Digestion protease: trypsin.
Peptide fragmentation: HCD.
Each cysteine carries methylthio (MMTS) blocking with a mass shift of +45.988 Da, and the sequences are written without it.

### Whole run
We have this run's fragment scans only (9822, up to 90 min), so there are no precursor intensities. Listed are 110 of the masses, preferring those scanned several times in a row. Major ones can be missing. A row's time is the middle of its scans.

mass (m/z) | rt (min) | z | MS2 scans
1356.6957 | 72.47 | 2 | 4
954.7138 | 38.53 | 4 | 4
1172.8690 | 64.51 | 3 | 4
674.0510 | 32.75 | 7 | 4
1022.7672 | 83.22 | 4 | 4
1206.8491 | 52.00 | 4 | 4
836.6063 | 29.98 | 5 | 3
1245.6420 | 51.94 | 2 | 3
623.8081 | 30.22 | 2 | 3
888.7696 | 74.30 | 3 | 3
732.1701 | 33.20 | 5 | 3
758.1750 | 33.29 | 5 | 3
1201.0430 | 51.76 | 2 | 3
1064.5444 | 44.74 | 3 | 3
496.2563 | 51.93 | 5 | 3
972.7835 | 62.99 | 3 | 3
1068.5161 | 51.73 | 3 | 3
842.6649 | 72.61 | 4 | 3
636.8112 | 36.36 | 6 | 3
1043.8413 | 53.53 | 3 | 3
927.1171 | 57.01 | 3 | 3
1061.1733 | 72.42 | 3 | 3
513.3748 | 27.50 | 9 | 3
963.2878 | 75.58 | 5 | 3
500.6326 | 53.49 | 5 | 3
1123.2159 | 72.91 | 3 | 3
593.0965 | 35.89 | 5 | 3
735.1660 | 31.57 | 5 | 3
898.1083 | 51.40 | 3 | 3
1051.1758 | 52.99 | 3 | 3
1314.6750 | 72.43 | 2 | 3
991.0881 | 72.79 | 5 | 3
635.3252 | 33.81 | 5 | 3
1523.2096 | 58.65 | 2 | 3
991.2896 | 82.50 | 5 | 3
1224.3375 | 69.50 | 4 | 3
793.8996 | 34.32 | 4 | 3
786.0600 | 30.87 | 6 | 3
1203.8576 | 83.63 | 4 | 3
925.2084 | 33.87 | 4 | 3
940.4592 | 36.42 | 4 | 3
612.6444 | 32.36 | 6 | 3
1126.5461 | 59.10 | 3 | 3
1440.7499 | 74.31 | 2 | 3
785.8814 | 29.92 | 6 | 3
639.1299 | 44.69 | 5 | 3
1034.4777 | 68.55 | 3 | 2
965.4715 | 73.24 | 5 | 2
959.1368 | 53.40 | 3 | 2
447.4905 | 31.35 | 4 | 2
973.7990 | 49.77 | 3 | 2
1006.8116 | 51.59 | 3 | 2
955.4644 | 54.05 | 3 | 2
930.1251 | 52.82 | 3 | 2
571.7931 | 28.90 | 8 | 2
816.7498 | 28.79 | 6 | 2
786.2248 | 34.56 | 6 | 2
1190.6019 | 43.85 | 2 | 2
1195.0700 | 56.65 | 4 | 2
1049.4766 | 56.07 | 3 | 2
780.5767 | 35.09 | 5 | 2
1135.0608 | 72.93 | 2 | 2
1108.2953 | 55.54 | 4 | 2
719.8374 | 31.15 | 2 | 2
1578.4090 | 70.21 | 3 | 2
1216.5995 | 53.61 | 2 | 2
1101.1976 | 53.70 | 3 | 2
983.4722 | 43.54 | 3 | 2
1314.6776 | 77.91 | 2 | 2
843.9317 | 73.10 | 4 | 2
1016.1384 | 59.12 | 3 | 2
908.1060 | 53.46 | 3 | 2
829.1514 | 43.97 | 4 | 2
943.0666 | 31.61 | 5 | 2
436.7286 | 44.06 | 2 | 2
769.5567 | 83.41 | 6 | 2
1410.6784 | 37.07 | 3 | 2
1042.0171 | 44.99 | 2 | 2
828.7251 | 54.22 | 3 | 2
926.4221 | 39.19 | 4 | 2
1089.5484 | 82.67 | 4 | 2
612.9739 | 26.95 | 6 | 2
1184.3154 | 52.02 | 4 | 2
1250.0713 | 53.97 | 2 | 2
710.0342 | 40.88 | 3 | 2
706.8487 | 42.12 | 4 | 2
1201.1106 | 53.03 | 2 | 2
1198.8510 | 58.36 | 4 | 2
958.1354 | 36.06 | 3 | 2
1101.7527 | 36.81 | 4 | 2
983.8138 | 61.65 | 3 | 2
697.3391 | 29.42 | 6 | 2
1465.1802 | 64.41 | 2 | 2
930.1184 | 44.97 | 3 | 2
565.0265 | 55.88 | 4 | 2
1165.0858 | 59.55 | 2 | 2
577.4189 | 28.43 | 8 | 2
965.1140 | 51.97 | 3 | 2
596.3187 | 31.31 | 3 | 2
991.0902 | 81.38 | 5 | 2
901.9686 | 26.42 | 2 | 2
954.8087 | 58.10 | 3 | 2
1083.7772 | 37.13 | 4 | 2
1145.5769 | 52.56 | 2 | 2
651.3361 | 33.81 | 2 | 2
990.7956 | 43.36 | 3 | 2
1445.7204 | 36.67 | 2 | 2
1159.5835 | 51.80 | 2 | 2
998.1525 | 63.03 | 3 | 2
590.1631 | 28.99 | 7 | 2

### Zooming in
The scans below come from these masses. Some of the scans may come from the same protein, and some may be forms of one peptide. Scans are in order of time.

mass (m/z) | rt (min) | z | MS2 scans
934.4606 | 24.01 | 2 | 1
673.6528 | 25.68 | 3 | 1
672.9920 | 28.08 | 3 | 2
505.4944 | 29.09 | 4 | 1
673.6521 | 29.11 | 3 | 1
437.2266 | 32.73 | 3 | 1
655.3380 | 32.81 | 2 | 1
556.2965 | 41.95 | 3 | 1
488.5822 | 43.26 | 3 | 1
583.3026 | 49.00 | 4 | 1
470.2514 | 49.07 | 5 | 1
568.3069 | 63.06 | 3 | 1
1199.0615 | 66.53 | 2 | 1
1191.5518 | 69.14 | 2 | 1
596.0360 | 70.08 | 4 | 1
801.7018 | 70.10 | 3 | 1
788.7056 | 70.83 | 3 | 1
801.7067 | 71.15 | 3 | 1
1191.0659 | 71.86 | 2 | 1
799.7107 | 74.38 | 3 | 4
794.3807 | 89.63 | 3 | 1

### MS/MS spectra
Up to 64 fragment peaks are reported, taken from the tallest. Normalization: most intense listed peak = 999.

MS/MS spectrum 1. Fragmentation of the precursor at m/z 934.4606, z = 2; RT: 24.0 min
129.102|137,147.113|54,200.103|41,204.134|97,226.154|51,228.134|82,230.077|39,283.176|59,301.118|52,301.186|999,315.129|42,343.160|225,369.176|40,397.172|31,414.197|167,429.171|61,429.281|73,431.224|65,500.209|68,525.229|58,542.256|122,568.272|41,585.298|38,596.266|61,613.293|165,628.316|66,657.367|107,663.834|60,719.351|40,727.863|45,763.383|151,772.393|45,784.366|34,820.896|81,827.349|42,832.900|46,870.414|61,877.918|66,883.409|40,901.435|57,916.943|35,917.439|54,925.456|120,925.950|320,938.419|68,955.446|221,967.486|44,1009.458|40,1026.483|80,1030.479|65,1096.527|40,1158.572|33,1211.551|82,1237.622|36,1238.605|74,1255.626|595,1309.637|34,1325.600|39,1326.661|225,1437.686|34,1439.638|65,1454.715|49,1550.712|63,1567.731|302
Best candidate: LNDAQAPKEEDNNKPGK, 0.99
Assigned peaks:
| m/z | ion |
|---|---|
| 129.102 | y1-18 |
| 147.113 | y1 |
| 200.103 | int. AQ |
| 204.134 | y2 |
| 226.154 | int. PK |
| 228.134 | b2 |
| 230.077 | int. ND |
| 283.176 | y3-18 |
| 301.186 | y3 |
| 315.129 | int. DAQ |
| 343.160 | b3 |
| 397.172 | b4-17 |
| 414.197 | b4 |
| 429.171 | int. NDAQ |
| 429.281 | y4 |
| 525.229 | b5-17 |
| 542.256 | b5 |
| 585.298 | a6 |
| 596.266 | b6-17 |
| 613.293 | b6 |
| 628.316 | y11^2 |
| 657.367 | y6 |
| 663.834 | y12^2 |
| 719.351 | y13-17^2 |
| 727.863 | y13^2 |
| 763.383 | y14^2 |
| 772.393 | y7 |
| 784.366 | b14^2 |
| 820.896 | y15^2 |
| 832.900 | b15^2 |
| 877.918 | y16^2 |
| 901.435 | y8 |
| 925.456 | p-18^2 |
| 925.950 | p-17^2 |
| 967.486 | b9 |
| 1030.479 | y9 |
| 1096.527 | b10 |
| 1158.572 | y10 |
| 1211.551 | b11 |
| 1237.622 | y11-18 |
| 1238.605 | y11-17 |
| 1255.626 | y11 |
| 1309.637 | y12-17 |
| 1325.600 | b12 |
| 1326.661 | y12 |
| 1437.686 | y13-17 |
| 1439.638 | b13 |
| 1454.715 | y13 |
| 1550.712 | b14-17 |
| 1567.731 | b14 |

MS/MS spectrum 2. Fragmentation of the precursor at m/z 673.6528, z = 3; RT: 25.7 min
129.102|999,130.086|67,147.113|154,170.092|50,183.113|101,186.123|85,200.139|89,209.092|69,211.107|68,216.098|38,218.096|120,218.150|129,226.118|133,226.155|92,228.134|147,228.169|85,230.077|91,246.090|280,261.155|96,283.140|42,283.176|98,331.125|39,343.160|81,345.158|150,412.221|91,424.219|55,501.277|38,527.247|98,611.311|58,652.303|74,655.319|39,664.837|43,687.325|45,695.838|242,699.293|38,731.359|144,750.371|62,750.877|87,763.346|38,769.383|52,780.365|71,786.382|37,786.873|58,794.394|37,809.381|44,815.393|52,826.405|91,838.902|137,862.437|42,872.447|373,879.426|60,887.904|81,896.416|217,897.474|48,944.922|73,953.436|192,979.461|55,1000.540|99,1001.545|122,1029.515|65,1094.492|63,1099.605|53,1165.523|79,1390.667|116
Best candidate: LNDSQAPKAEAQQN[+0.9840]N[+0.9840]FNK, 0.15; or LNDSQAPKAEAQ[+0.9840]QN[+0.9840]NFNK, 0.15; or LNDSQAPKAEAQQ[+0.9840]N[+0.9840]NFNK, 0.15; or LNDSQAPKAEAQQ[+0.9840]NN[+0.9840]FNK, 0.10
Assigned peaks under the best match:
| m/z | ion |
|---|---|
| 129.102 | y1-18 |
| 130.086 | y1-17 |
| 147.113 | y1 |
| 200.139 | a2 |
| 211.107 | b2-17 |
| 228.134 | b2 |
| 261.155 | y2 |
| 331.125 | int. DSQ |
| 343.160 | b3 |
| 687.325 | y12-17^2 |
| 695.838 | y12^2 |
| 731.359 | y13^2 |
| 786.382 | y14-18^2 |
| 786.873 | y14-17^2 |
| 838.902 | y15^2 |
| 887.904 | y16-17^2 |
| 896.416 | y16^2 |
| 944.922 | y17-17^2 |
| 953.436 | y17^2 |
| 1094.492 | y9 |
| 1165.523 | y10 |
| 1390.667 | y12 |

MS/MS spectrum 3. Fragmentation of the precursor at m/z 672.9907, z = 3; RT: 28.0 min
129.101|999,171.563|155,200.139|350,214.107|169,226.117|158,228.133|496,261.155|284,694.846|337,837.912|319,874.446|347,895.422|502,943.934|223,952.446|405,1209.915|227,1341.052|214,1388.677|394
Best candidate: LNDSQAPKAEAQQNNFNK, 0.90
Assigned peaks:
| m/z | ion |
|---|---|
| 129.101 | y1-18 |
| 200.139 | a2 |
| 228.133 | b2 |
| 261.155 | y2 |
| 694.846 | y12^2 |
| 837.912 | y15^2 |
| 895.422 | y16^2 |
| 943.934 | y17-17^2 |
| 952.446 | y17^2 |
| 1388.677 | y12 |

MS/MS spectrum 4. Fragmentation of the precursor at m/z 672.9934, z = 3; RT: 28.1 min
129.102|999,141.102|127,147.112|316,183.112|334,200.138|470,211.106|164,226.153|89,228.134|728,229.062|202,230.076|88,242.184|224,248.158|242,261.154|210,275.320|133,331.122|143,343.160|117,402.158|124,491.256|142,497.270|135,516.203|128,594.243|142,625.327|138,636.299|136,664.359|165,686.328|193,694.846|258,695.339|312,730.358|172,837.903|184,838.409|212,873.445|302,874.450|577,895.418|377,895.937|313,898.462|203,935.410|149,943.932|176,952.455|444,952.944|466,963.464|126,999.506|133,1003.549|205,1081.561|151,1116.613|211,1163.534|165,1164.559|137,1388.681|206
Same precursor as scan 3 and at about the same time. Shared peaks include scan 3's b2, y2, y12, y12^2, y15^2, y16^2 and y17^2.
Best candidate: LNDSQAPKAEAQQNNFNK, 0.99
Assigned peaks:
| m/z | ion |
|---|---|
| 129.102 | y1-18 |
| 147.112 | y1 |
| 200.138 | a2 |
| 211.106 | b2-17 |
| 228.134 | b2 |
| 261.154 | y2 |
| 331.122 | int. DSQ |
| 343.160 | b3 |
| 402.158 | int. DSQA |
| 497.270 | int. PKAEA |
| 625.327 | int. PKAEAQ |
| 636.299 | y5 |
| 686.328 | y12-17^2 |
| 694.846 | y12^2 |
| 730.358 | y13^2 |
| 837.903 | y15^2 |
| 838.409 | y15^2 iso1 |
| 895.418 | y16^2 |
| 943.932 | y17-17^2 |
| 952.455 | y17^2 |
| 963.464 | y8 |
| 1163.534 | y10 |
| 1388.681 | y12 |

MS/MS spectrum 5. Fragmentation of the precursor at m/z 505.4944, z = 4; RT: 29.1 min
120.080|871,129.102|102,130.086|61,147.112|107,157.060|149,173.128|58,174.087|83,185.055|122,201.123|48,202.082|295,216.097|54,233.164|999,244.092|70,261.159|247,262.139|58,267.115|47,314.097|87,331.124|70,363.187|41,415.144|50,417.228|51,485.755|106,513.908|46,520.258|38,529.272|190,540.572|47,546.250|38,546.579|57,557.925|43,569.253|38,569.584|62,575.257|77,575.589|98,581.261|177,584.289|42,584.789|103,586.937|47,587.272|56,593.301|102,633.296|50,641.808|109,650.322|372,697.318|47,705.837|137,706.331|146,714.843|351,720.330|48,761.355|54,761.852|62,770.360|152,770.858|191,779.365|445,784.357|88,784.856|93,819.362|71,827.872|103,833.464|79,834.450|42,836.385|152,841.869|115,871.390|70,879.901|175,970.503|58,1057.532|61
Best candidate: FLSNEENQSHSNRLTDK, 0.99
Assigned peaks:
| m/z | ion |
|---|---|
| 120.080 | imm. F |
| 129.102 | y1-18 |
| 130.086 | y1-17 |
| 147.112 | y1 |
| 173.128 | int. LS-28 |
| 174.087 | int. SN-28 |
| 201.123 | int. LS |
| 202.082 | int. SN |
| 216.097 | int. QS |
| 233.164 | a2 |
| 244.092 | int. NE |
| 261.159 | b2 |
| 262.139 | y2 |
| 331.124 | int. SNE |
| 363.187 | y3 |
| 417.228 | y7^2 |
| 485.755 | y8^2 |
| 529.272 | y9^2 |
| 557.925 | y14^3 |
| 584.789 | y10-17^2 |
| 586.937 | y15^3 |
| 587.272 | y15^3 iso1 |
| 593.301 | y10^2 |
| 641.808 | y11-17^2 |
| 650.322 | y11^2 |
| 705.837 | y12-18^2 |
| 706.331 | y12-17^2 |
| 714.843 | y12^2 |
| 770.360 | y13-18^2 |
| 770.858 | y13-17^2 |
| 779.365 | y13^2 |
| 827.872 | y14-17^2 |
| 836.385 | y14^2 |
| 871.390 | y15-17^2 |
| 879.901 | y15^2 |
| 970.503 | y8 |
| 1057.532 | y9 |

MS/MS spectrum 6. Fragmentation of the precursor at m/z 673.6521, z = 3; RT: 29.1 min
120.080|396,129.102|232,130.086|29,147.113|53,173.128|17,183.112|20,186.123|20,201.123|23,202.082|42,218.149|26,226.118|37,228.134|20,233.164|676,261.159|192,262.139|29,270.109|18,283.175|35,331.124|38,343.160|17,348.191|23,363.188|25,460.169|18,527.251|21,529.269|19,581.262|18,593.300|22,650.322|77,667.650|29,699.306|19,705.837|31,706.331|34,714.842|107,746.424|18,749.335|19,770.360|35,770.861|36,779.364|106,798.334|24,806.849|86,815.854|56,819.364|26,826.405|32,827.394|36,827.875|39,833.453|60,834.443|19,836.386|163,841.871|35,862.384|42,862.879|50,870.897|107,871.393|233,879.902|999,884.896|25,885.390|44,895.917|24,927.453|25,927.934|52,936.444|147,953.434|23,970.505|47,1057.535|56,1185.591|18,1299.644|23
The same neutral mass as scan 5, in a different charge state and at about the same time. The peaks in common include that scan's y9, y9^2, y10^2, y11^2, y12^2, y13^2, y14^2 and y15^2.
Best candidate: FLSNEENQSHSNRLTDK, 0.99
Assigned peaks:
| m/z | ion |
|---|---|
| 120.080 | imm. F |
| 129.102 | y1-18 |
| 130.086 | y1-17 |
| 147.113 | y1 |
| 173.128 | int. LS-28 |
| 183.112 | int. LS-18 |
| 201.123 | int. LS |
| 202.082 | int. SN |
| 233.164 | a2 |
| 261.159 | b2 |
| 262.139 | y2 |
| 331.124 | int. SNE |
| 348.191 | b3 |
| 363.188 | y3 |
| 460.169 | int. SNEE |
| 529.269 | y9^2 |
| 593.300 | y10^2 |
| 650.322 | y11^2 |
| 667.650 | p-18^3 |
| 705.837 | y12-18^2 |
| 706.331 | y12-17^2 |
| 714.842 | y12^2 |
| 770.360 | y13-18^2 |
| 770.861 | y13-18^2 iso1 |
| 779.364 | y13^2 |
| 827.875 | y14-17^2 |
| 833.453 | y7 |
| 836.386 | y14^2 |
| 870.897 | b15-17^2 |
| 871.393 | y15-17^2 |
| 879.902 | y15^2 |
| 936.444 | y16^2 |
| 970.505 | y8 |
| 1057.535 | y9 |
| 1185.591 | y10 |
| 1299.644 | y11 |

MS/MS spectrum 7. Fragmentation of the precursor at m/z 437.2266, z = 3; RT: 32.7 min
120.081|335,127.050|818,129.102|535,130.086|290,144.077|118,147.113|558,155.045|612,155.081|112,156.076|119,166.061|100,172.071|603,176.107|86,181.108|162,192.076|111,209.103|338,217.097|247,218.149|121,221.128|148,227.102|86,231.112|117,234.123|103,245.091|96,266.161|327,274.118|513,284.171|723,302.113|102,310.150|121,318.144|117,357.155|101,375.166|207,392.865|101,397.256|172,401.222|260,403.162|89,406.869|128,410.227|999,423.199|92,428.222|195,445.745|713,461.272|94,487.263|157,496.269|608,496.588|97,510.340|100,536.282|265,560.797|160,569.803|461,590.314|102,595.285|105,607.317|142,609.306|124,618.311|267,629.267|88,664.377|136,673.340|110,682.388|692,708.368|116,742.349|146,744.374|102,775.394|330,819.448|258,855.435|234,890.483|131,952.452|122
Best candidate: GNFTAHGDIIHK, 0.99
Assigned peaks:
| m/z | ion |
|---|---|
| 120.081 | imm. F |
| 129.102 | y1-18 |
| 130.086 | y1-17 |
| 144.077 | a2 |
| 147.113 | y1 |
| 155.045 | b2-17 |
| 172.071 | b2 |
| 181.108 | int. AH-28 |
| 209.103 | int. AH |
| 266.161 | y2-18 |
| 284.171 | y2 |
| 302.113 | b3-17 |
| 310.150 | int. TAH |
| 397.256 | y3 |
| 401.222 | y7-18^2 |
| 403.162 | b4-17 |
| 410.227 | y7^2 |
| 423.199 | int. HGDI |
| 445.745 | y8^2 |
| 487.263 | y9-18^2 |
| 496.269 | y9^2 |
| 510.340 | y4 |
| 560.797 | y10-18^2 |
| 569.803 | y10^2 |
| 618.311 | y11-17^2 |
| 664.377 | y6-18 |
| 682.388 | y6 |
| 819.448 | y7 |
| 890.483 | y8 |

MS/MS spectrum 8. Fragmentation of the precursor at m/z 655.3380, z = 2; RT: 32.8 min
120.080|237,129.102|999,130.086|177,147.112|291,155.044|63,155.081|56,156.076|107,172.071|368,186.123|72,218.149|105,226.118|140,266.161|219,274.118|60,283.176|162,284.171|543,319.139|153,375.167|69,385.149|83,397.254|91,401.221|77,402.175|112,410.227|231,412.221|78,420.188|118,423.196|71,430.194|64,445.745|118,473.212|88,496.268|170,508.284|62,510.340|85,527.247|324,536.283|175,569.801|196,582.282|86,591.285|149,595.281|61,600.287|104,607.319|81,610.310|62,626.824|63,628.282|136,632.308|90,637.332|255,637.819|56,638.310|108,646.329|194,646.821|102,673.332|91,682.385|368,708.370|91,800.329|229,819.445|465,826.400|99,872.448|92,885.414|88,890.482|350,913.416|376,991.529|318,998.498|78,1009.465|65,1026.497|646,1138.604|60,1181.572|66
Same neutral mass as scan 7, in a different charge state and at about the same time. Recurring here: scan 7's y4, y6, y7, y7^2, y8, y8^2, y9^2 and y10^2.
Best candidate: GNFTAHGDIIHK, 0.99
Assigned peaks:
| m/z | ion |
|---|---|
| 120.080 | imm. F |
| 129.102 | y1-18 |
| 130.086 | y1-17 |
| 147.112 | y1 |
| 155.044 | b2-17 |
| 172.071 | b2 |
| 266.161 | y2-18 |
| 284.171 | y2 |
| 319.139 | b3 |
| 397.254 | y3 |
| 401.221 | y7-18^2 |
| 402.175 | b4-18 |
| 410.227 | y7^2 |
| 420.188 | b4 |
| 423.196 | int. HGDI |
| 445.745 | y8^2 |
| 473.212 | b5-18 |
| 496.268 | y9^2 |
| 510.340 | y4 |
| 569.801 | y10^2 |
| 582.282 | b11^2 |
| 600.287 | a6 |
| 626.824 | y11^2 |
| 628.282 | b6 |
| 646.329 | p-18^2 |
| 646.821 | p-17^2 |
| 682.385 | y6 |
| 800.329 | b8 |
| 819.445 | y7 |
| 885.414 | a9 |
| 890.482 | y8 |
| 913.416 | b9 |
| 991.529 | y9 |
| 998.498 | a10 |
| 1009.465 | b10-17 |
| 1026.497 | b10 |
| 1138.604 | y10 |

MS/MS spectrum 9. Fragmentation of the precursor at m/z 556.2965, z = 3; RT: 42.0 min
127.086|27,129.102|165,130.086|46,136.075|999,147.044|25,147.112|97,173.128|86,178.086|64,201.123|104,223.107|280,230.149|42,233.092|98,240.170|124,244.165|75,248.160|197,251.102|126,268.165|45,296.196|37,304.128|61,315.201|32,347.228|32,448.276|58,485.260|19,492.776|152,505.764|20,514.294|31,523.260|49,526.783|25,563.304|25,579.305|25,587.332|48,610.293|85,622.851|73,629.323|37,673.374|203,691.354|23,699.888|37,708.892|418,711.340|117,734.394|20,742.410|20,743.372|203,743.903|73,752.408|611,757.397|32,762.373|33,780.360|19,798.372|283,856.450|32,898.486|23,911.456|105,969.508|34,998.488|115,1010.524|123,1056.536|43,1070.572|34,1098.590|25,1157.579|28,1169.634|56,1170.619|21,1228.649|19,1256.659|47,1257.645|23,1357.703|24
Best candidate: YSATALRAAAQDTVTK, 0.99
Assigned peaks:
| m/z | ion |
|---|---|
| 129.102 | y1-18 |
| 130.086 | y1-17 |
| 136.075 | imm. Y |
| 147.112 | y1 |
| 173.128 | int. TV-28 |
| 201.123 | int. TV |
| 223.107 | a2 |
| 230.149 | y2-18 |
| 233.092 | b2-18 |
| 248.160 | y2 |
| 251.102 | b2 |
| 304.128 | b3-18 |
| 347.228 | y3 |
| 448.276 | y4 |
| 563.304 | y5 |
| 587.332 | y11^2 |
| 622.851 | y12^2 |
| 673.374 | y13^2 |
| 691.354 | y6 |
| 699.888 | y14-18^2 |
| 708.892 | y14^2 |
| 752.408 | y15^2 |

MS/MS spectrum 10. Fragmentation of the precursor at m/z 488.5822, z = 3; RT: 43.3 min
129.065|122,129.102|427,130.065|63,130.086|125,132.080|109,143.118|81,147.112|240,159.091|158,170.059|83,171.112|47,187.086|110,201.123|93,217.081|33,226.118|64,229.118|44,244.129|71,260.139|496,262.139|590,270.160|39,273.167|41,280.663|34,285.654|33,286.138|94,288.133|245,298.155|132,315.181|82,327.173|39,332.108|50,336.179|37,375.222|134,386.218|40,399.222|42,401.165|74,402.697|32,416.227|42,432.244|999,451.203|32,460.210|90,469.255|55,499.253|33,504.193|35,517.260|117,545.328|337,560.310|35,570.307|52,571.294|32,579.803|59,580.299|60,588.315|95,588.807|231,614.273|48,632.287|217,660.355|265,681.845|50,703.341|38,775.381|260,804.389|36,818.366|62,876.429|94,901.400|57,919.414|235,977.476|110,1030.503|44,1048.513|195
Best candidate: TWKATTDDLGIDK, 0.99
Assigned peaks:
| m/z | ion |
|---|---|
| 129.102 | y1-18 |
| 130.086 | y1-17 |
| 143.118 | int. LG-28 |
| 147.112 | y1 |
| 159.091 | imm. W |
| 171.112 | int. LG |
| 201.123 | int. DL-28 |
| 217.081 | int. TD |
| 229.118 | int. DL |
| 244.129 | y2-18 |
| 260.139 | a2 |
| 262.139 | y2 |
| 273.167 | y5^2 |
| 285.654 | b5-18^2 |
| 286.138 | int. DLG |
| 288.133 | b2 |
| 315.181 | int. WK |
| 332.108 | int. TDD |
| 336.179 | b6-18^2 |
| 375.222 | y3 |
| 386.218 | int. WKA |
| 399.222 | int. DLGI |
| 401.165 | int. DDLG |
| 402.697 | b7^2 |
| 416.227 | b3 |
| 432.244 | y4 |
| 451.203 | b8-18^2 |
| 460.210 | b8^2 |
| 469.255 | b4-18 |
| 545.328 | y5 |
| 570.307 | b5-18 |
| 579.803 | y11-18^2 |
| 580.299 | y11-17^2 |
| 588.315 | b5 |
| 588.807 | y11^2 |
| 660.355 | y6 |
| 681.845 | y12^2 |
| 775.381 | y7 |
| 804.389 | b7 |
| 876.429 | y8 |
| 901.400 | b8-18 |
| 919.414 | b8 |
| 977.476 | y9 |
| 1030.503 | y10-18 |
| 1048.513 | y10 |

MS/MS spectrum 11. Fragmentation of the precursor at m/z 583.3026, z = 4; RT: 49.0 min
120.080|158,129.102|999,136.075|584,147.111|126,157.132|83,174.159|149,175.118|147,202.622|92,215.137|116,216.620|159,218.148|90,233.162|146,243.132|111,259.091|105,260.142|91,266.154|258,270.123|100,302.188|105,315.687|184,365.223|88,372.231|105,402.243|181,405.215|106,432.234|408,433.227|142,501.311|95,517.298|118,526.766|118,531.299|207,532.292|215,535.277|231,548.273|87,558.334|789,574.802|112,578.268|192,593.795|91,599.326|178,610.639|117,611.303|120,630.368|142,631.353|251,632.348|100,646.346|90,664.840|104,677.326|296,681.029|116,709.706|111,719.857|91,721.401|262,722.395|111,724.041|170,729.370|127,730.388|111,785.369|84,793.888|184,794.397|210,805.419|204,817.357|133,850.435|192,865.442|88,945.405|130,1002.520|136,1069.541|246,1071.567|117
Best candidate: [-17.0265]-QAIHVVIEEMKPNHYGVAGVR, 0.90
Assigned peaks:
| m/z | ion |
|---|---|
| 136.075 | imm. Y |
| 175.118 | y1 |
| 215.137 | int. IE-28 |
| 243.132 | int. IE |
| 259.091 | int. EE |
| 260.142 | int. MK |
| 402.243 | y4 |
| 433.227 | b4 |
| 501.311 | y5 |
| 526.766 | y10-17^2 |
| 532.292 | b5 |
| 535.277 | y10^2 |
| 558.334 | y6 |
| 599.326 | y11^2 |
| 610.639 | b16^3 |
| 631.353 | b6 |
| 664.840 | y12^2 |
| 721.401 | y7 |
| 729.370 | y13^2 |
| 785.369 | y14-17^2 |
| 793.888 | y14^2 |
| 805.419 | b14^2 |
| 850.435 | y15^2 |
| 1002.520 | b9 |
| 1069.541 | y10 |

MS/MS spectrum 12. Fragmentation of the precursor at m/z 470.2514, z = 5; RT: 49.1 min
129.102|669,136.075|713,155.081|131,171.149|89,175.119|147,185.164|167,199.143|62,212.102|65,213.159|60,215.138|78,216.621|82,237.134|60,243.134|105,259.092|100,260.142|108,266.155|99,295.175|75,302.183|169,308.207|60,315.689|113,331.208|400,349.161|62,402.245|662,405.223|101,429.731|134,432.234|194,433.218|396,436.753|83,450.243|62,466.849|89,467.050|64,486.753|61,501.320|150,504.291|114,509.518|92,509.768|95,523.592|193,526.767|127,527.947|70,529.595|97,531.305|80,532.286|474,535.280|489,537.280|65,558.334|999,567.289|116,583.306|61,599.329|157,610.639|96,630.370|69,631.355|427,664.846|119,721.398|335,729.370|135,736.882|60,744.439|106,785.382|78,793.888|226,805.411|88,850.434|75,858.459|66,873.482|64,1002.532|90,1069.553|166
Against scan 11, this peptide measures about 17.04 Da heavier. The peaks in common include scan 11's y7, y10, y10^2, y11^2, y12^2, y13^2, y14^2 and y15^2.
Best candidate: QAIHVVIEEMKPNHYGVAGVR, 0.99
Assigned peaks:
| m/z | ion |
|---|---|
| 136.075 | imm. Y |
| 171.149 | int. VV-28 |
| 175.119 | y1 |
| 185.164 | int. VI-28 |
| 199.143 | int. VV |
| 212.102 | int. PN |
| 213.159 | int. VI |
| 215.138 | int. IE-28 |
| 216.621 | b4-18^2 |
| 237.134 | int. HV |
| 243.134 | int. IE |
| 259.092 | int. EE |
| 260.142 | int. MK |
| 266.155 | b5-18^2 |
| 295.175 | b3-18 |
| 315.689 | b6-18^2 |
| 331.208 | y3 |
| 349.161 | int. PNH |
| 402.245 | y4 |
| 429.731 | y8^2 |
| 432.234 | b4-18 |
| 433.218 | b4-17 |
| 436.753 | b8-18^2 |
| 450.243 | b4 |
| 466.849 | p-17^5 |
| 467.050 | p-17^5 iso1 |
| 486.753 | y9^2 |
| 526.767 | y10-17^2 |
| 529.595 | y14^3 |
| 531.305 | b5-18 |
| 532.286 | b5-17 |
| 535.280 | y10^2 |
| 558.334 | y6 |
| 567.289 | y15^3 |
| 599.329 | y11^2 |
| 630.370 | b6-18 |
| 631.355 | b6-17 |
| 664.846 | y12^2 |
| 721.398 | y7 |
| 729.370 | y13^2 |
| 736.882 | b13-17^2 |
| 744.439 | b7-17 |
| 785.382 | y14-17^2 |
| 793.888 | y14^2 |
| 805.411 | b14-17^2 |
| 850.434 | y15^2 |
| 858.459 | y8 |
| 873.482 | b8-17 |
| 1002.532 | b9-17 |
| 1069.553 | y10 |

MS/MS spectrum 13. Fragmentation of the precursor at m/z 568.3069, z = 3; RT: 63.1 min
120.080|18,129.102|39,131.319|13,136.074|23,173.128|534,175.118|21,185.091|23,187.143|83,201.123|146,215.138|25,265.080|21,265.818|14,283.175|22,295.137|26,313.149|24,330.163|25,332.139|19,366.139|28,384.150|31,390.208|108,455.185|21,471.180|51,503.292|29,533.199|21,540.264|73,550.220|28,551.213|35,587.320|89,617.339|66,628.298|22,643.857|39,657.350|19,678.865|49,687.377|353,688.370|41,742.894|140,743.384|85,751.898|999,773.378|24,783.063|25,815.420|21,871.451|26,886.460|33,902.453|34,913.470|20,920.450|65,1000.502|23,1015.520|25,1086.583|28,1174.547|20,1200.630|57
Best candidate: SIESLSRELANISAGR, 0.99
Assigned peaks:
| m/z | ion |
|---|---|
| 173.128 | a2 |
| 175.118 | y1 |
| 201.123 | b2 |
| 330.163 | b3 |
| 390.208 | y4 |
| 503.292 | y5 |
| 587.320 | y11^2 |
| 617.339 | y6 |
| 643.857 | y12^2 |
| 657.350 | b12^2 |
| 678.865 | y13-17^2 |
| 687.377 | y13^2 |
| 688.370 | y7 |
| 742.894 | y14-18^2 |
| 743.384 | y14-17^2 |
| 751.898 | y14^2 |
| 902.453 | b8 |
| 913.470 | y9-17 |
| 1086.583 | b10 |
| 1200.630 | b11 |

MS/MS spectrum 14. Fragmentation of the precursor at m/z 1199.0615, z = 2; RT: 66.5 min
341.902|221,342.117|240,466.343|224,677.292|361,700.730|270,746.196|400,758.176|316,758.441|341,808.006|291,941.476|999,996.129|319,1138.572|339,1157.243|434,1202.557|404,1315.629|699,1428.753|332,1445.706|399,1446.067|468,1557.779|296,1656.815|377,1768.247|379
Best candidate: DQQSAFYEILNM[+15.9949]PNLNEAQR, 0.90
Assigned peaks:
| m/z | ion |
|---|---|
| 677.292 | b6 |
| 941.476 | y8 |
| 1202.557 | y10 |
| 1315.629 | y11 |
| 1428.753 | y12 |
| 1557.779 | y13 |

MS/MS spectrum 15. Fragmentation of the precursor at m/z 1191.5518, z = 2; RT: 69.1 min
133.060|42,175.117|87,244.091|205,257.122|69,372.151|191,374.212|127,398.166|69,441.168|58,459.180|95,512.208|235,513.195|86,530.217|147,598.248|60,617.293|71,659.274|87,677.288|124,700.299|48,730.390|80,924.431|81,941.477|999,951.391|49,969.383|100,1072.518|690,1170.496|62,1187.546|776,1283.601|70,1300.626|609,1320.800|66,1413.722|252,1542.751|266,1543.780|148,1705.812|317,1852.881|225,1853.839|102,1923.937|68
Relative to scan 14, the neutral mass is about 15.02 Da lighter. The peaks in common include scan 14's b6 and y8. Moved by the same mass: that scan's y10 to 1187.546, y11 to 1300.626, y12 to 1413.722, y13 to 1542.751.
Best candidate: DQQSAFYEILN[+0.9840]MPNLNEAQR, 0.99
Assigned peaks:
| m/z | ion |
|---|---|
| 175.117 | y1 |
| 244.091 | b2 |
| 257.122 | int. QQ |
| 372.151 | b3 |
| 374.212 | y3 |
| 441.168 | b4-18 |
| 459.180 | b4 |
| 512.208 | b5-18 |
| 513.195 | b5-17 |
| 530.217 | b5 |
| 617.293 | y5 |
| 659.274 | b6-18 |
| 677.288 | b6 |
| 730.390 | y6 |
| 941.477 | y8 |
| 951.391 | b8-18 |
| 969.383 | b8 |
| 1072.518 | y9 |
| 1187.546 | y10 |
| 1283.601 | y11-17 |
| 1300.626 | y11 |
| 1413.722 | y12 |
| 1542.751 | y13 |
| 1705.812 | y14 |
| 1852.881 | y15 |
| 1923.937 | y16 |

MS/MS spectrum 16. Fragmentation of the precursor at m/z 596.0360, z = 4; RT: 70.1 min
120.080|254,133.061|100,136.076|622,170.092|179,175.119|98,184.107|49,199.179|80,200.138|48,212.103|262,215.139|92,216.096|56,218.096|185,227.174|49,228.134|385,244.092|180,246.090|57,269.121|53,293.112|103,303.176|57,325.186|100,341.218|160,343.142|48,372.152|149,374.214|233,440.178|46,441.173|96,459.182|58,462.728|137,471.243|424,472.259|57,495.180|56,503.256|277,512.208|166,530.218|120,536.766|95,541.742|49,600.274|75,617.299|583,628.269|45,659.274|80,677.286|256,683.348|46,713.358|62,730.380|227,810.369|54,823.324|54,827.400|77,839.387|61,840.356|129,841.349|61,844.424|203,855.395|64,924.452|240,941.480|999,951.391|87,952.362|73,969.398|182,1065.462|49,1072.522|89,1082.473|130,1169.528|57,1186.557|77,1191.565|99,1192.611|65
Relative to scan 15, the neutral mass is about 0.97 Da lighter. The peaks in common include scan 15's b6, b8, y1, y3, y5, y6, y8 and y9. Shifted by that mass: that scan's y10 to 1186.557.
Best candidate: DQQSAFYEILNMPNLNEAQR, 0.99
Assigned peaks:
| m/z | ion |
|---|---|
| 120.080 | imm. F |
| 136.076 | imm. Y |
| 175.119 | y1 |
| 184.107 | int. PN-28 |
| 199.179 | int. IL-28 |
| 200.138 | int. LN-28 |
| 212.103 | int. PN |
| 216.096 | a2 |
| 218.096 | int. NM-28 |
| 227.174 | int. IL |
| 228.134 | int. LN |
| 244.092 | b2 |
| 246.090 | int. NM |
| 293.112 | int. YE |
| 303.176 | y2 |
| 325.186 | int. PNL |
| 341.218 | int. ILN |
| 343.142 | int. NMP |
| 372.152 | b3 |
| 374.214 | y3 |
| 440.178 | int. FYE |
| 441.173 | b4-18 |
| 459.182 | b4 |
| 462.728 | y8-17^2 |
| 471.243 | y8^2 |
| 472.259 | int. ILNM |
| 503.256 | y4 |
| 512.208 | b5-18 |
| 530.218 | b5 |
| 536.766 | y9^2 |
| 600.274 | y5-17 |
| 617.299 | y5 |
| 659.274 | b6-18 |
| 677.286 | b6 |
| 713.358 | y6-17 |
| 730.380 | y6 |
| 823.324 | b7-17 |
| 827.400 | y7-17 |
| 840.356 | b7 |
| 844.424 | y7 |
| 924.452 | y8-17 |
| 941.480 | y8 |
| 951.391 | b8-18 |
| 952.362 | b8-17 |
| 969.398 | b8 |
| 1065.462 | b9-17 |
| 1072.522 | y9 |
| 1082.473 | b9 |
| 1169.528 | y10-17 |
| 1186.557 | y10 |

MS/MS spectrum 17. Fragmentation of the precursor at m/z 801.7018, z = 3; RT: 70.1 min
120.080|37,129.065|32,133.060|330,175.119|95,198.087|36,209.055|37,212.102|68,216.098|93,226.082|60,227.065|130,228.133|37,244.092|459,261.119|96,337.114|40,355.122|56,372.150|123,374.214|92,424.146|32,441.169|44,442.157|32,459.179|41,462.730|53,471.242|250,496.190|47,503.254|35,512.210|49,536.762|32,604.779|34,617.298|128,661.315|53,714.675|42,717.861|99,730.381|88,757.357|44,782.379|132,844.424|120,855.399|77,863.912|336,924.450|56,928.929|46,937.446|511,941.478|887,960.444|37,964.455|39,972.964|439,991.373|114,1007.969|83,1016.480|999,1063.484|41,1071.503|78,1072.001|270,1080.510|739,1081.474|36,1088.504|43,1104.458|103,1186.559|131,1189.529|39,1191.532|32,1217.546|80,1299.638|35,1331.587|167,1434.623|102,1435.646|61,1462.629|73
Compared with scan 16, this peptide measures about 21.97 Da heavier. The peaks in common include scan 16's y4, y5, y6, y7, y8, y8^2, y9^2 and y10. Moved by the same mass: that scan's b8 to 991.373, b9 to 1104.458.
Best candidate: DQQSAFYEILNMPNLNEAQR, carrying a sodium ion in place of a proton (+21.982 Da) at an undetermined site, 0.90
Assigned peaks:
| m/z | ion |
|---|---|
| 120.080 | imm. F |
| 175.119 | y1 |
| 212.102 | int. PN |
| 216.098 | a2 |
| 226.082 | b2-18 |
| 227.065 | b2-17 |
| 228.133 | int. LN |
| 244.092 | b2 |
| 355.122 | b3-17 |
| 372.150 | b3 |
| 374.214 | y3 |
| 441.169 | b4-18 |
| 442.157 | b4-17 |
| 459.179 | b4 |
| 462.730 | y8-17^2 |
| 471.242 | y8^2 |
| 503.254 | y4 |
| 512.210 | b5-18 |
| 536.762 | y9^2 |
| 617.298 | y5 |
| 730.381 | y6 |
| 782.379 | y13^2 |
| 844.424 | y7 |
| 855.399 | y14-17^2 |
| 863.912 | y14^2 |
| 924.450 | y8-17 |
| 928.929 | y15-17^2 |
| 937.446 | y15^2 |
| 941.478 | y8 |
| 964.455 | y16-17^2 |
| 972.964 | y16^2 |
| 991.373 | b8 |
| 1007.969 | y17-17^2 |
| 1016.480 | y17^2 |
| 1071.503 | y18-18^2 |
| 1072.001 | y18-17^2 |
| 1080.510 | y18^2 |
| 1104.458 | b9 |
| 1186.559 | y10 |
| 1217.546 | b10 |
| 1299.638 | y11 |
| 1331.587 | b11 |
| 1434.623 | a12 |
| 1462.629 | b12 |

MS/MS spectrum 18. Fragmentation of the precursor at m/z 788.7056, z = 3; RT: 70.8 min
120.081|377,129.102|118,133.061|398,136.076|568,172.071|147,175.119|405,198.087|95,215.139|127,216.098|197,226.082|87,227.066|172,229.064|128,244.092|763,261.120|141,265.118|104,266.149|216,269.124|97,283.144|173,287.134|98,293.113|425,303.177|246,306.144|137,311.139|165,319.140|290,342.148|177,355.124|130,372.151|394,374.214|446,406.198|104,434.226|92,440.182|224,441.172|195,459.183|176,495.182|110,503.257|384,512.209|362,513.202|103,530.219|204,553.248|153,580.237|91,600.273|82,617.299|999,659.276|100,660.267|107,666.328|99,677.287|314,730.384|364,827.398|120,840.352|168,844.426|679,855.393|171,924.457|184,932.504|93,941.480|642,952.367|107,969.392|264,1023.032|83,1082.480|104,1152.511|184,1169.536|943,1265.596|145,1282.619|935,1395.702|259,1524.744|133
Compared with scan 16, this peptide measures about 17.02 Da lighter. The peaks in common include that scan's y1, y2, y3, y4, y5, y6, y7 and y8. Shifted by that mass: scan 16's y10 to 1169.536.
Best candidate: DQQSAFYEILN[-17.0265]MPNLNEAQR, 0.75
Assigned peaks:
| m/z | ion |
|---|---|
| 120.081 | imm. F |
| 136.076 | imm. Y |
| 175.119 | y1 |
| 216.098 | a2 |
| 226.082 | b2-18 |
| 227.066 | b2-17 |
| 229.064 | int. N[-17.0265]M |
| 244.092 | b2 |
| 265.118 | int. YE-28 |
| 269.124 | int. QSA-18 |
| 283.144 | int. FY-28 |
| 287.134 | int. QSA |
| 293.113 | int. YE |
| 303.177 | y2 |
| 306.144 | int. SAF |
| 311.139 | int. FY |
| 342.148 | int. LN[-17.0265]M |
| 355.124 | b3-17 |
| 372.151 | b3 |
| 374.214 | y3 |
| 406.198 | int. YEI |
| 440.182 | int. FYE |
| 441.172 | b4-18 |
| 459.183 | b4 |
| 503.257 | y4 |
| 512.209 | b5-18 |
| 530.219 | b5 |
| 600.273 | y5-17 |
| 617.299 | y5 |
| 659.276 | b6-18 |
| 660.267 | b6-17 |
| 677.287 | b6 |
| 730.384 | y6 |
| 827.398 | y7-17 |
| 840.352 | b7 |
| 844.426 | y7 |
| 924.457 | y8-17 |
| 941.480 | y8 |
| 952.367 | b8-17 |
| 969.392 | b8 |
| 1082.480 | b9 |
| 1152.511 | y10-17 |
| 1169.536 | y10 |
| 1265.596 | y11-17 |
| 1282.619 | y11 |
| 1395.702 | y12 |
| 1524.744 | y13 |

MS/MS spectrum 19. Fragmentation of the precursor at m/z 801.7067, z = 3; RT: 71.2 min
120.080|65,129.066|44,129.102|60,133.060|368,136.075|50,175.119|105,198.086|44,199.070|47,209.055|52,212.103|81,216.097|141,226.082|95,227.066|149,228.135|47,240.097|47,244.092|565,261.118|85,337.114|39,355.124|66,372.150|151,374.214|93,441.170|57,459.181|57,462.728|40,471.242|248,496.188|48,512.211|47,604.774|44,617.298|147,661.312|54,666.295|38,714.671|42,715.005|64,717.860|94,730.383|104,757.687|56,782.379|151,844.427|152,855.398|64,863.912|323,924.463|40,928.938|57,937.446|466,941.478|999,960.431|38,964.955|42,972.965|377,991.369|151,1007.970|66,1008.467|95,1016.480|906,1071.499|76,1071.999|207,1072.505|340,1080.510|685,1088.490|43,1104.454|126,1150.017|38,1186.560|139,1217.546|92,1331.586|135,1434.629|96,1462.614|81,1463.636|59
The same precursor as scan 17. Shared peaks include scan 17's y8^2, y10, y13^2, y14^2, y15^2, y16^2, y17^2 and y18^2.
Best candidate: DQQSAFYEILNMPNLNEAQR + a sodium ion in place of a proton (+21.982 Da) (site open), 0.90
Assigned peaks:
| m/z | ion |
|---|---|
| 120.080 | imm. F |
| 136.075 | imm. Y |
| 175.119 | y1 |
| 212.103 | int. PN |
| 216.097 | a2 |
| 226.082 | b2-18 |
| 227.066 | b2-17 |
| 228.135 | int. LN |
| 244.092 | b2 |
| 355.124 | b3-17 |
| 372.150 | b3 |
| 374.214 | y3 |
| 441.170 | b4-18 |
| 459.181 | b4 |
| 462.728 | y8-17^2 |
| 471.242 | y8^2 |
| 512.211 | b5-18 |
| 617.298 | y5 |
| 730.383 | y6 |
| 782.379 | y13^2 |
| 844.427 | y7 |
| 855.398 | y14-17^2 |
| 863.912 | y14^2 |
| 928.938 | y15-17^2 |
| 937.446 | y15^2 |
| 941.478 | y8 |
| 972.965 | y16^2 |
| 991.369 | b8 |
| 1007.970 | y17-17^2 |
| 1008.467 | y17-17^2 iso1 |
| 1016.480 | y17^2 |
| 1071.499 | y18-18^2 |
| 1071.999 | y18-17^2 |
| 1072.505 | y18-17^2 iso1 |
| 1080.510 | y18^2 |
| 1104.454 | b9 |
| 1186.560 | y10 |
| 1217.546 | b10 |
| 1331.586 | b11 |
| 1434.629 | a12 |
| 1462.614 | b12 |

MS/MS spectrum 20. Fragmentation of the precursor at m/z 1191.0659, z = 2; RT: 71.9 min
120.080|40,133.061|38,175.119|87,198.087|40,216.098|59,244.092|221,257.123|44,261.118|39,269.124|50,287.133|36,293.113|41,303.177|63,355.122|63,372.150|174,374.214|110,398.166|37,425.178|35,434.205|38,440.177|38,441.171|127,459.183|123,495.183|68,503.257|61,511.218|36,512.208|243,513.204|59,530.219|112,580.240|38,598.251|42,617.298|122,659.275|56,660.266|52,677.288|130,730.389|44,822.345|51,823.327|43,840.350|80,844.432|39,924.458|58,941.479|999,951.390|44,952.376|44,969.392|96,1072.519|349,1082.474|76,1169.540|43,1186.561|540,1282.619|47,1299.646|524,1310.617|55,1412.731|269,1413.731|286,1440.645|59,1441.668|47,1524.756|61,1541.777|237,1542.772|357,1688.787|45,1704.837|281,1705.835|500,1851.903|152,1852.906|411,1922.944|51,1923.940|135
Same neutral mass as scan 16, at another charge, but 2 min later. Recurring here: scan 16's y3, y4, y5, y6, y7, y8, y9 and y10.
Best candidate: DQQSAFYEILNMPNLNEAQR, 0.99
Assigned peaks:
| m/z | ion |
|---|---|
| 120.080 | imm. F |
| 175.119 | y1 |
| 216.098 | a2 |
| 244.092 | b2 |
| 257.123 | int. QQ |
| 269.124 | int. QSA-18 |
| 287.133 | int. QSA |
| 293.113 | int. YE |
| 303.177 | y2 |
| 355.122 | b3-17 |
| 372.150 | b3 |
| 374.214 | y3 |
| 434.205 | int. QSAF |
| 441.171 | b4-18 |
| 459.183 | b4 |
| 503.257 | y4 |
| 511.218 | int. AFYE |
| 512.208 | b5-18 |
| 530.219 | b5 |
| 617.298 | y5 |
| 659.275 | b6-18 |
| 660.266 | b6-17 |
| 677.288 | b6 |
| 730.389 | y6 |
| 822.345 | b7-18 |
| 823.327 | b7-17 |
| 840.350 | b7 |
| 844.432 | y7 |
| 924.458 | y8-17 |
| 941.479 | y8 |
| 951.390 | b8-18 |
| 952.376 | b8-17 |
| 969.392 | b8 |
| 1072.519 | y9 |
| 1082.474 | b9 |
| 1169.540 | y10-17 |
| 1186.561 | y10 |
| 1282.619 | y11-17 |
| 1299.646 | y11 |
| 1412.731 | y12 |
| 1413.731 | y12 iso1 |
| 1440.645 | b12 |
| 1524.756 | y13-17 |
| 1541.777 | y13 |
| 1542.772 | y13 iso1 |
| 1704.837 | y14 |
| 1705.835 | y14 iso1 |
| 1851.903 | y15 |
| 1922.944 | y16 |

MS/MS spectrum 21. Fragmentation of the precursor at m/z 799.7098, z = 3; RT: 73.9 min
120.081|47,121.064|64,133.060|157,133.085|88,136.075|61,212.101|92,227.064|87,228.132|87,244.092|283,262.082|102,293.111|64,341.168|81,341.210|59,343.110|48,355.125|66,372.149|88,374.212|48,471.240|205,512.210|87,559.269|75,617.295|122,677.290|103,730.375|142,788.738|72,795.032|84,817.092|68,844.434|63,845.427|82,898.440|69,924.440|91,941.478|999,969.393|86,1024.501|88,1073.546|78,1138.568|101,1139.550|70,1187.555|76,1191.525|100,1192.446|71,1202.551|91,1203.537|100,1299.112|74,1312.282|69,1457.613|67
The same neutral mass as scan 14, in a different charge state, but 7 min later. Recurring here: scan 14's b6, y8 and y10.
Best candidate: DQQSAFYEILNM[+15.9949]PNLNEAQR, 0.99
Assigned peaks:
| m/z | ion |
|---|---|
| 120.081 | imm. F |
| 136.075 | imm. Y |
| 212.101 | int. PN |
| 227.064 | b2-17 |
| 228.132 | int. LN |
| 244.092 | b2 |
| 262.082 | int. NM[+15.9949] |
| 293.111 | int. YE |
| 355.125 | b3-17 |
| 372.149 | b3 |
| 374.212 | y3 |
| 471.240 | y8^2 |
| 512.210 | b5-18 |
| 617.295 | y5 |
| 677.290 | b6 |
| 730.375 | y6 |
| 924.440 | y8-17 |
| 941.478 | y8 |
| 969.393 | b8 |
| 1202.551 | y10 |

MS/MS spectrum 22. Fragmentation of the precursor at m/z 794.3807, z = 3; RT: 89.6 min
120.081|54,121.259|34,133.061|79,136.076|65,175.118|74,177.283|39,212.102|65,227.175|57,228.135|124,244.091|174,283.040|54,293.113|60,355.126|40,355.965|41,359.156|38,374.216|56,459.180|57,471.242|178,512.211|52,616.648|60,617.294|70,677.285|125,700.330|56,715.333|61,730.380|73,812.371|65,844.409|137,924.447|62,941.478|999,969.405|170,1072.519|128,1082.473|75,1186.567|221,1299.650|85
The same neutral mass as scan 20, in a different charge state, but 18 min later. Recurring here: scan 20's y1, y3, y5, y6, y8, y9, y10 and y11.
Best candidate: DQQSAFYEILNMPNLNEAQR, 0.99
Assigned peaks:
| m/z | ion |
|---|---|
| 120.081 | imm. F |
| 136.076 | imm. Y |
| 175.118 | y1 |
| 212.102 | int. PN |
| 227.175 | int. IL |
| 228.135 | int. LN |
| 244.091 | b2 |
| 293.113 | int. YE |
| 355.126 | b3-17 |
| 374.216 | y3 |
| 459.180 | b4 |
| 471.242 | y8^2 |
| 512.211 | b5-18 |
| 617.294 | y5 |
| 677.285 | b6 |
| 730.380 | y6 |
| 844.409 | y14-17^2 |
| 924.447 | y8-17 |
| 941.478 | y8 |
| 969.405 | b8 |
| 1072.519 | y9 |
| 1082.473 | b9 |
| 1186.567 | y10 |
| 1299.650 | y11 |

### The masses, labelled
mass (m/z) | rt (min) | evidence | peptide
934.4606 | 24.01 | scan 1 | LNDAQAPKEEDNNKPGK
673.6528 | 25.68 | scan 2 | LNDSQAPKAEAQQN[+0.9840]N[+0.9840]FNK (only a guess)
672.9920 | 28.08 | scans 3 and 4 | LNDSQAPKAEAQQNNFNK
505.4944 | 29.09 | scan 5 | FLSNEENQSHSNRLTDK
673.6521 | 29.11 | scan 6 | FLSNEENQSHSNRLTDK
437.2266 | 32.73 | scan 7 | GNFTAHGDIIHK
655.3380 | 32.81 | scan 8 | GNFTAHGDIIHK
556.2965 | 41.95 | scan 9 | YSATALRAAAQDTVTK
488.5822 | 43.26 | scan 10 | TWKATTDDLGIDK
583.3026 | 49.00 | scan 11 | [-17.0265]-QAIHVVIEEMKPNHYGVAGVR
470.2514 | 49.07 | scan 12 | QAIHVVIEEMKPNHYGVAGVR
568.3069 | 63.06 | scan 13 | SIESLSRELANISAGR
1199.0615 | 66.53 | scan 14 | DQQSAFYEILNM[+15.9949]PNLNEAQR
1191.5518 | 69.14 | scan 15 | DQQSAFYEILN[+0.9840]MPNLNEAQR
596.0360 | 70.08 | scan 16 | DQQSAFYEILNMPNLNEAQR
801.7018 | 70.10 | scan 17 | DQQSAFYEILNMPNLNEAQR with a sodium ion in place of a proton (+21.982 Da) (unlocalised)
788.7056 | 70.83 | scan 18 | DQQSAFYEILN[-17.0265]MPNLNEAQR (uncertain)
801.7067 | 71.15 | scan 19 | DQQSAFYEILNMPNLNEAQR with a sodium ion in place of a proton (+21.982 Da); the site is not settled
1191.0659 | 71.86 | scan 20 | DQQSAFYEILNMPNLNEAQR
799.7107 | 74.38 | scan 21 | DQQSAFYEILNM[+15.9949]PNLNEAQR
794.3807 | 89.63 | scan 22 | DQQSAFYEILNMPNLNEAQR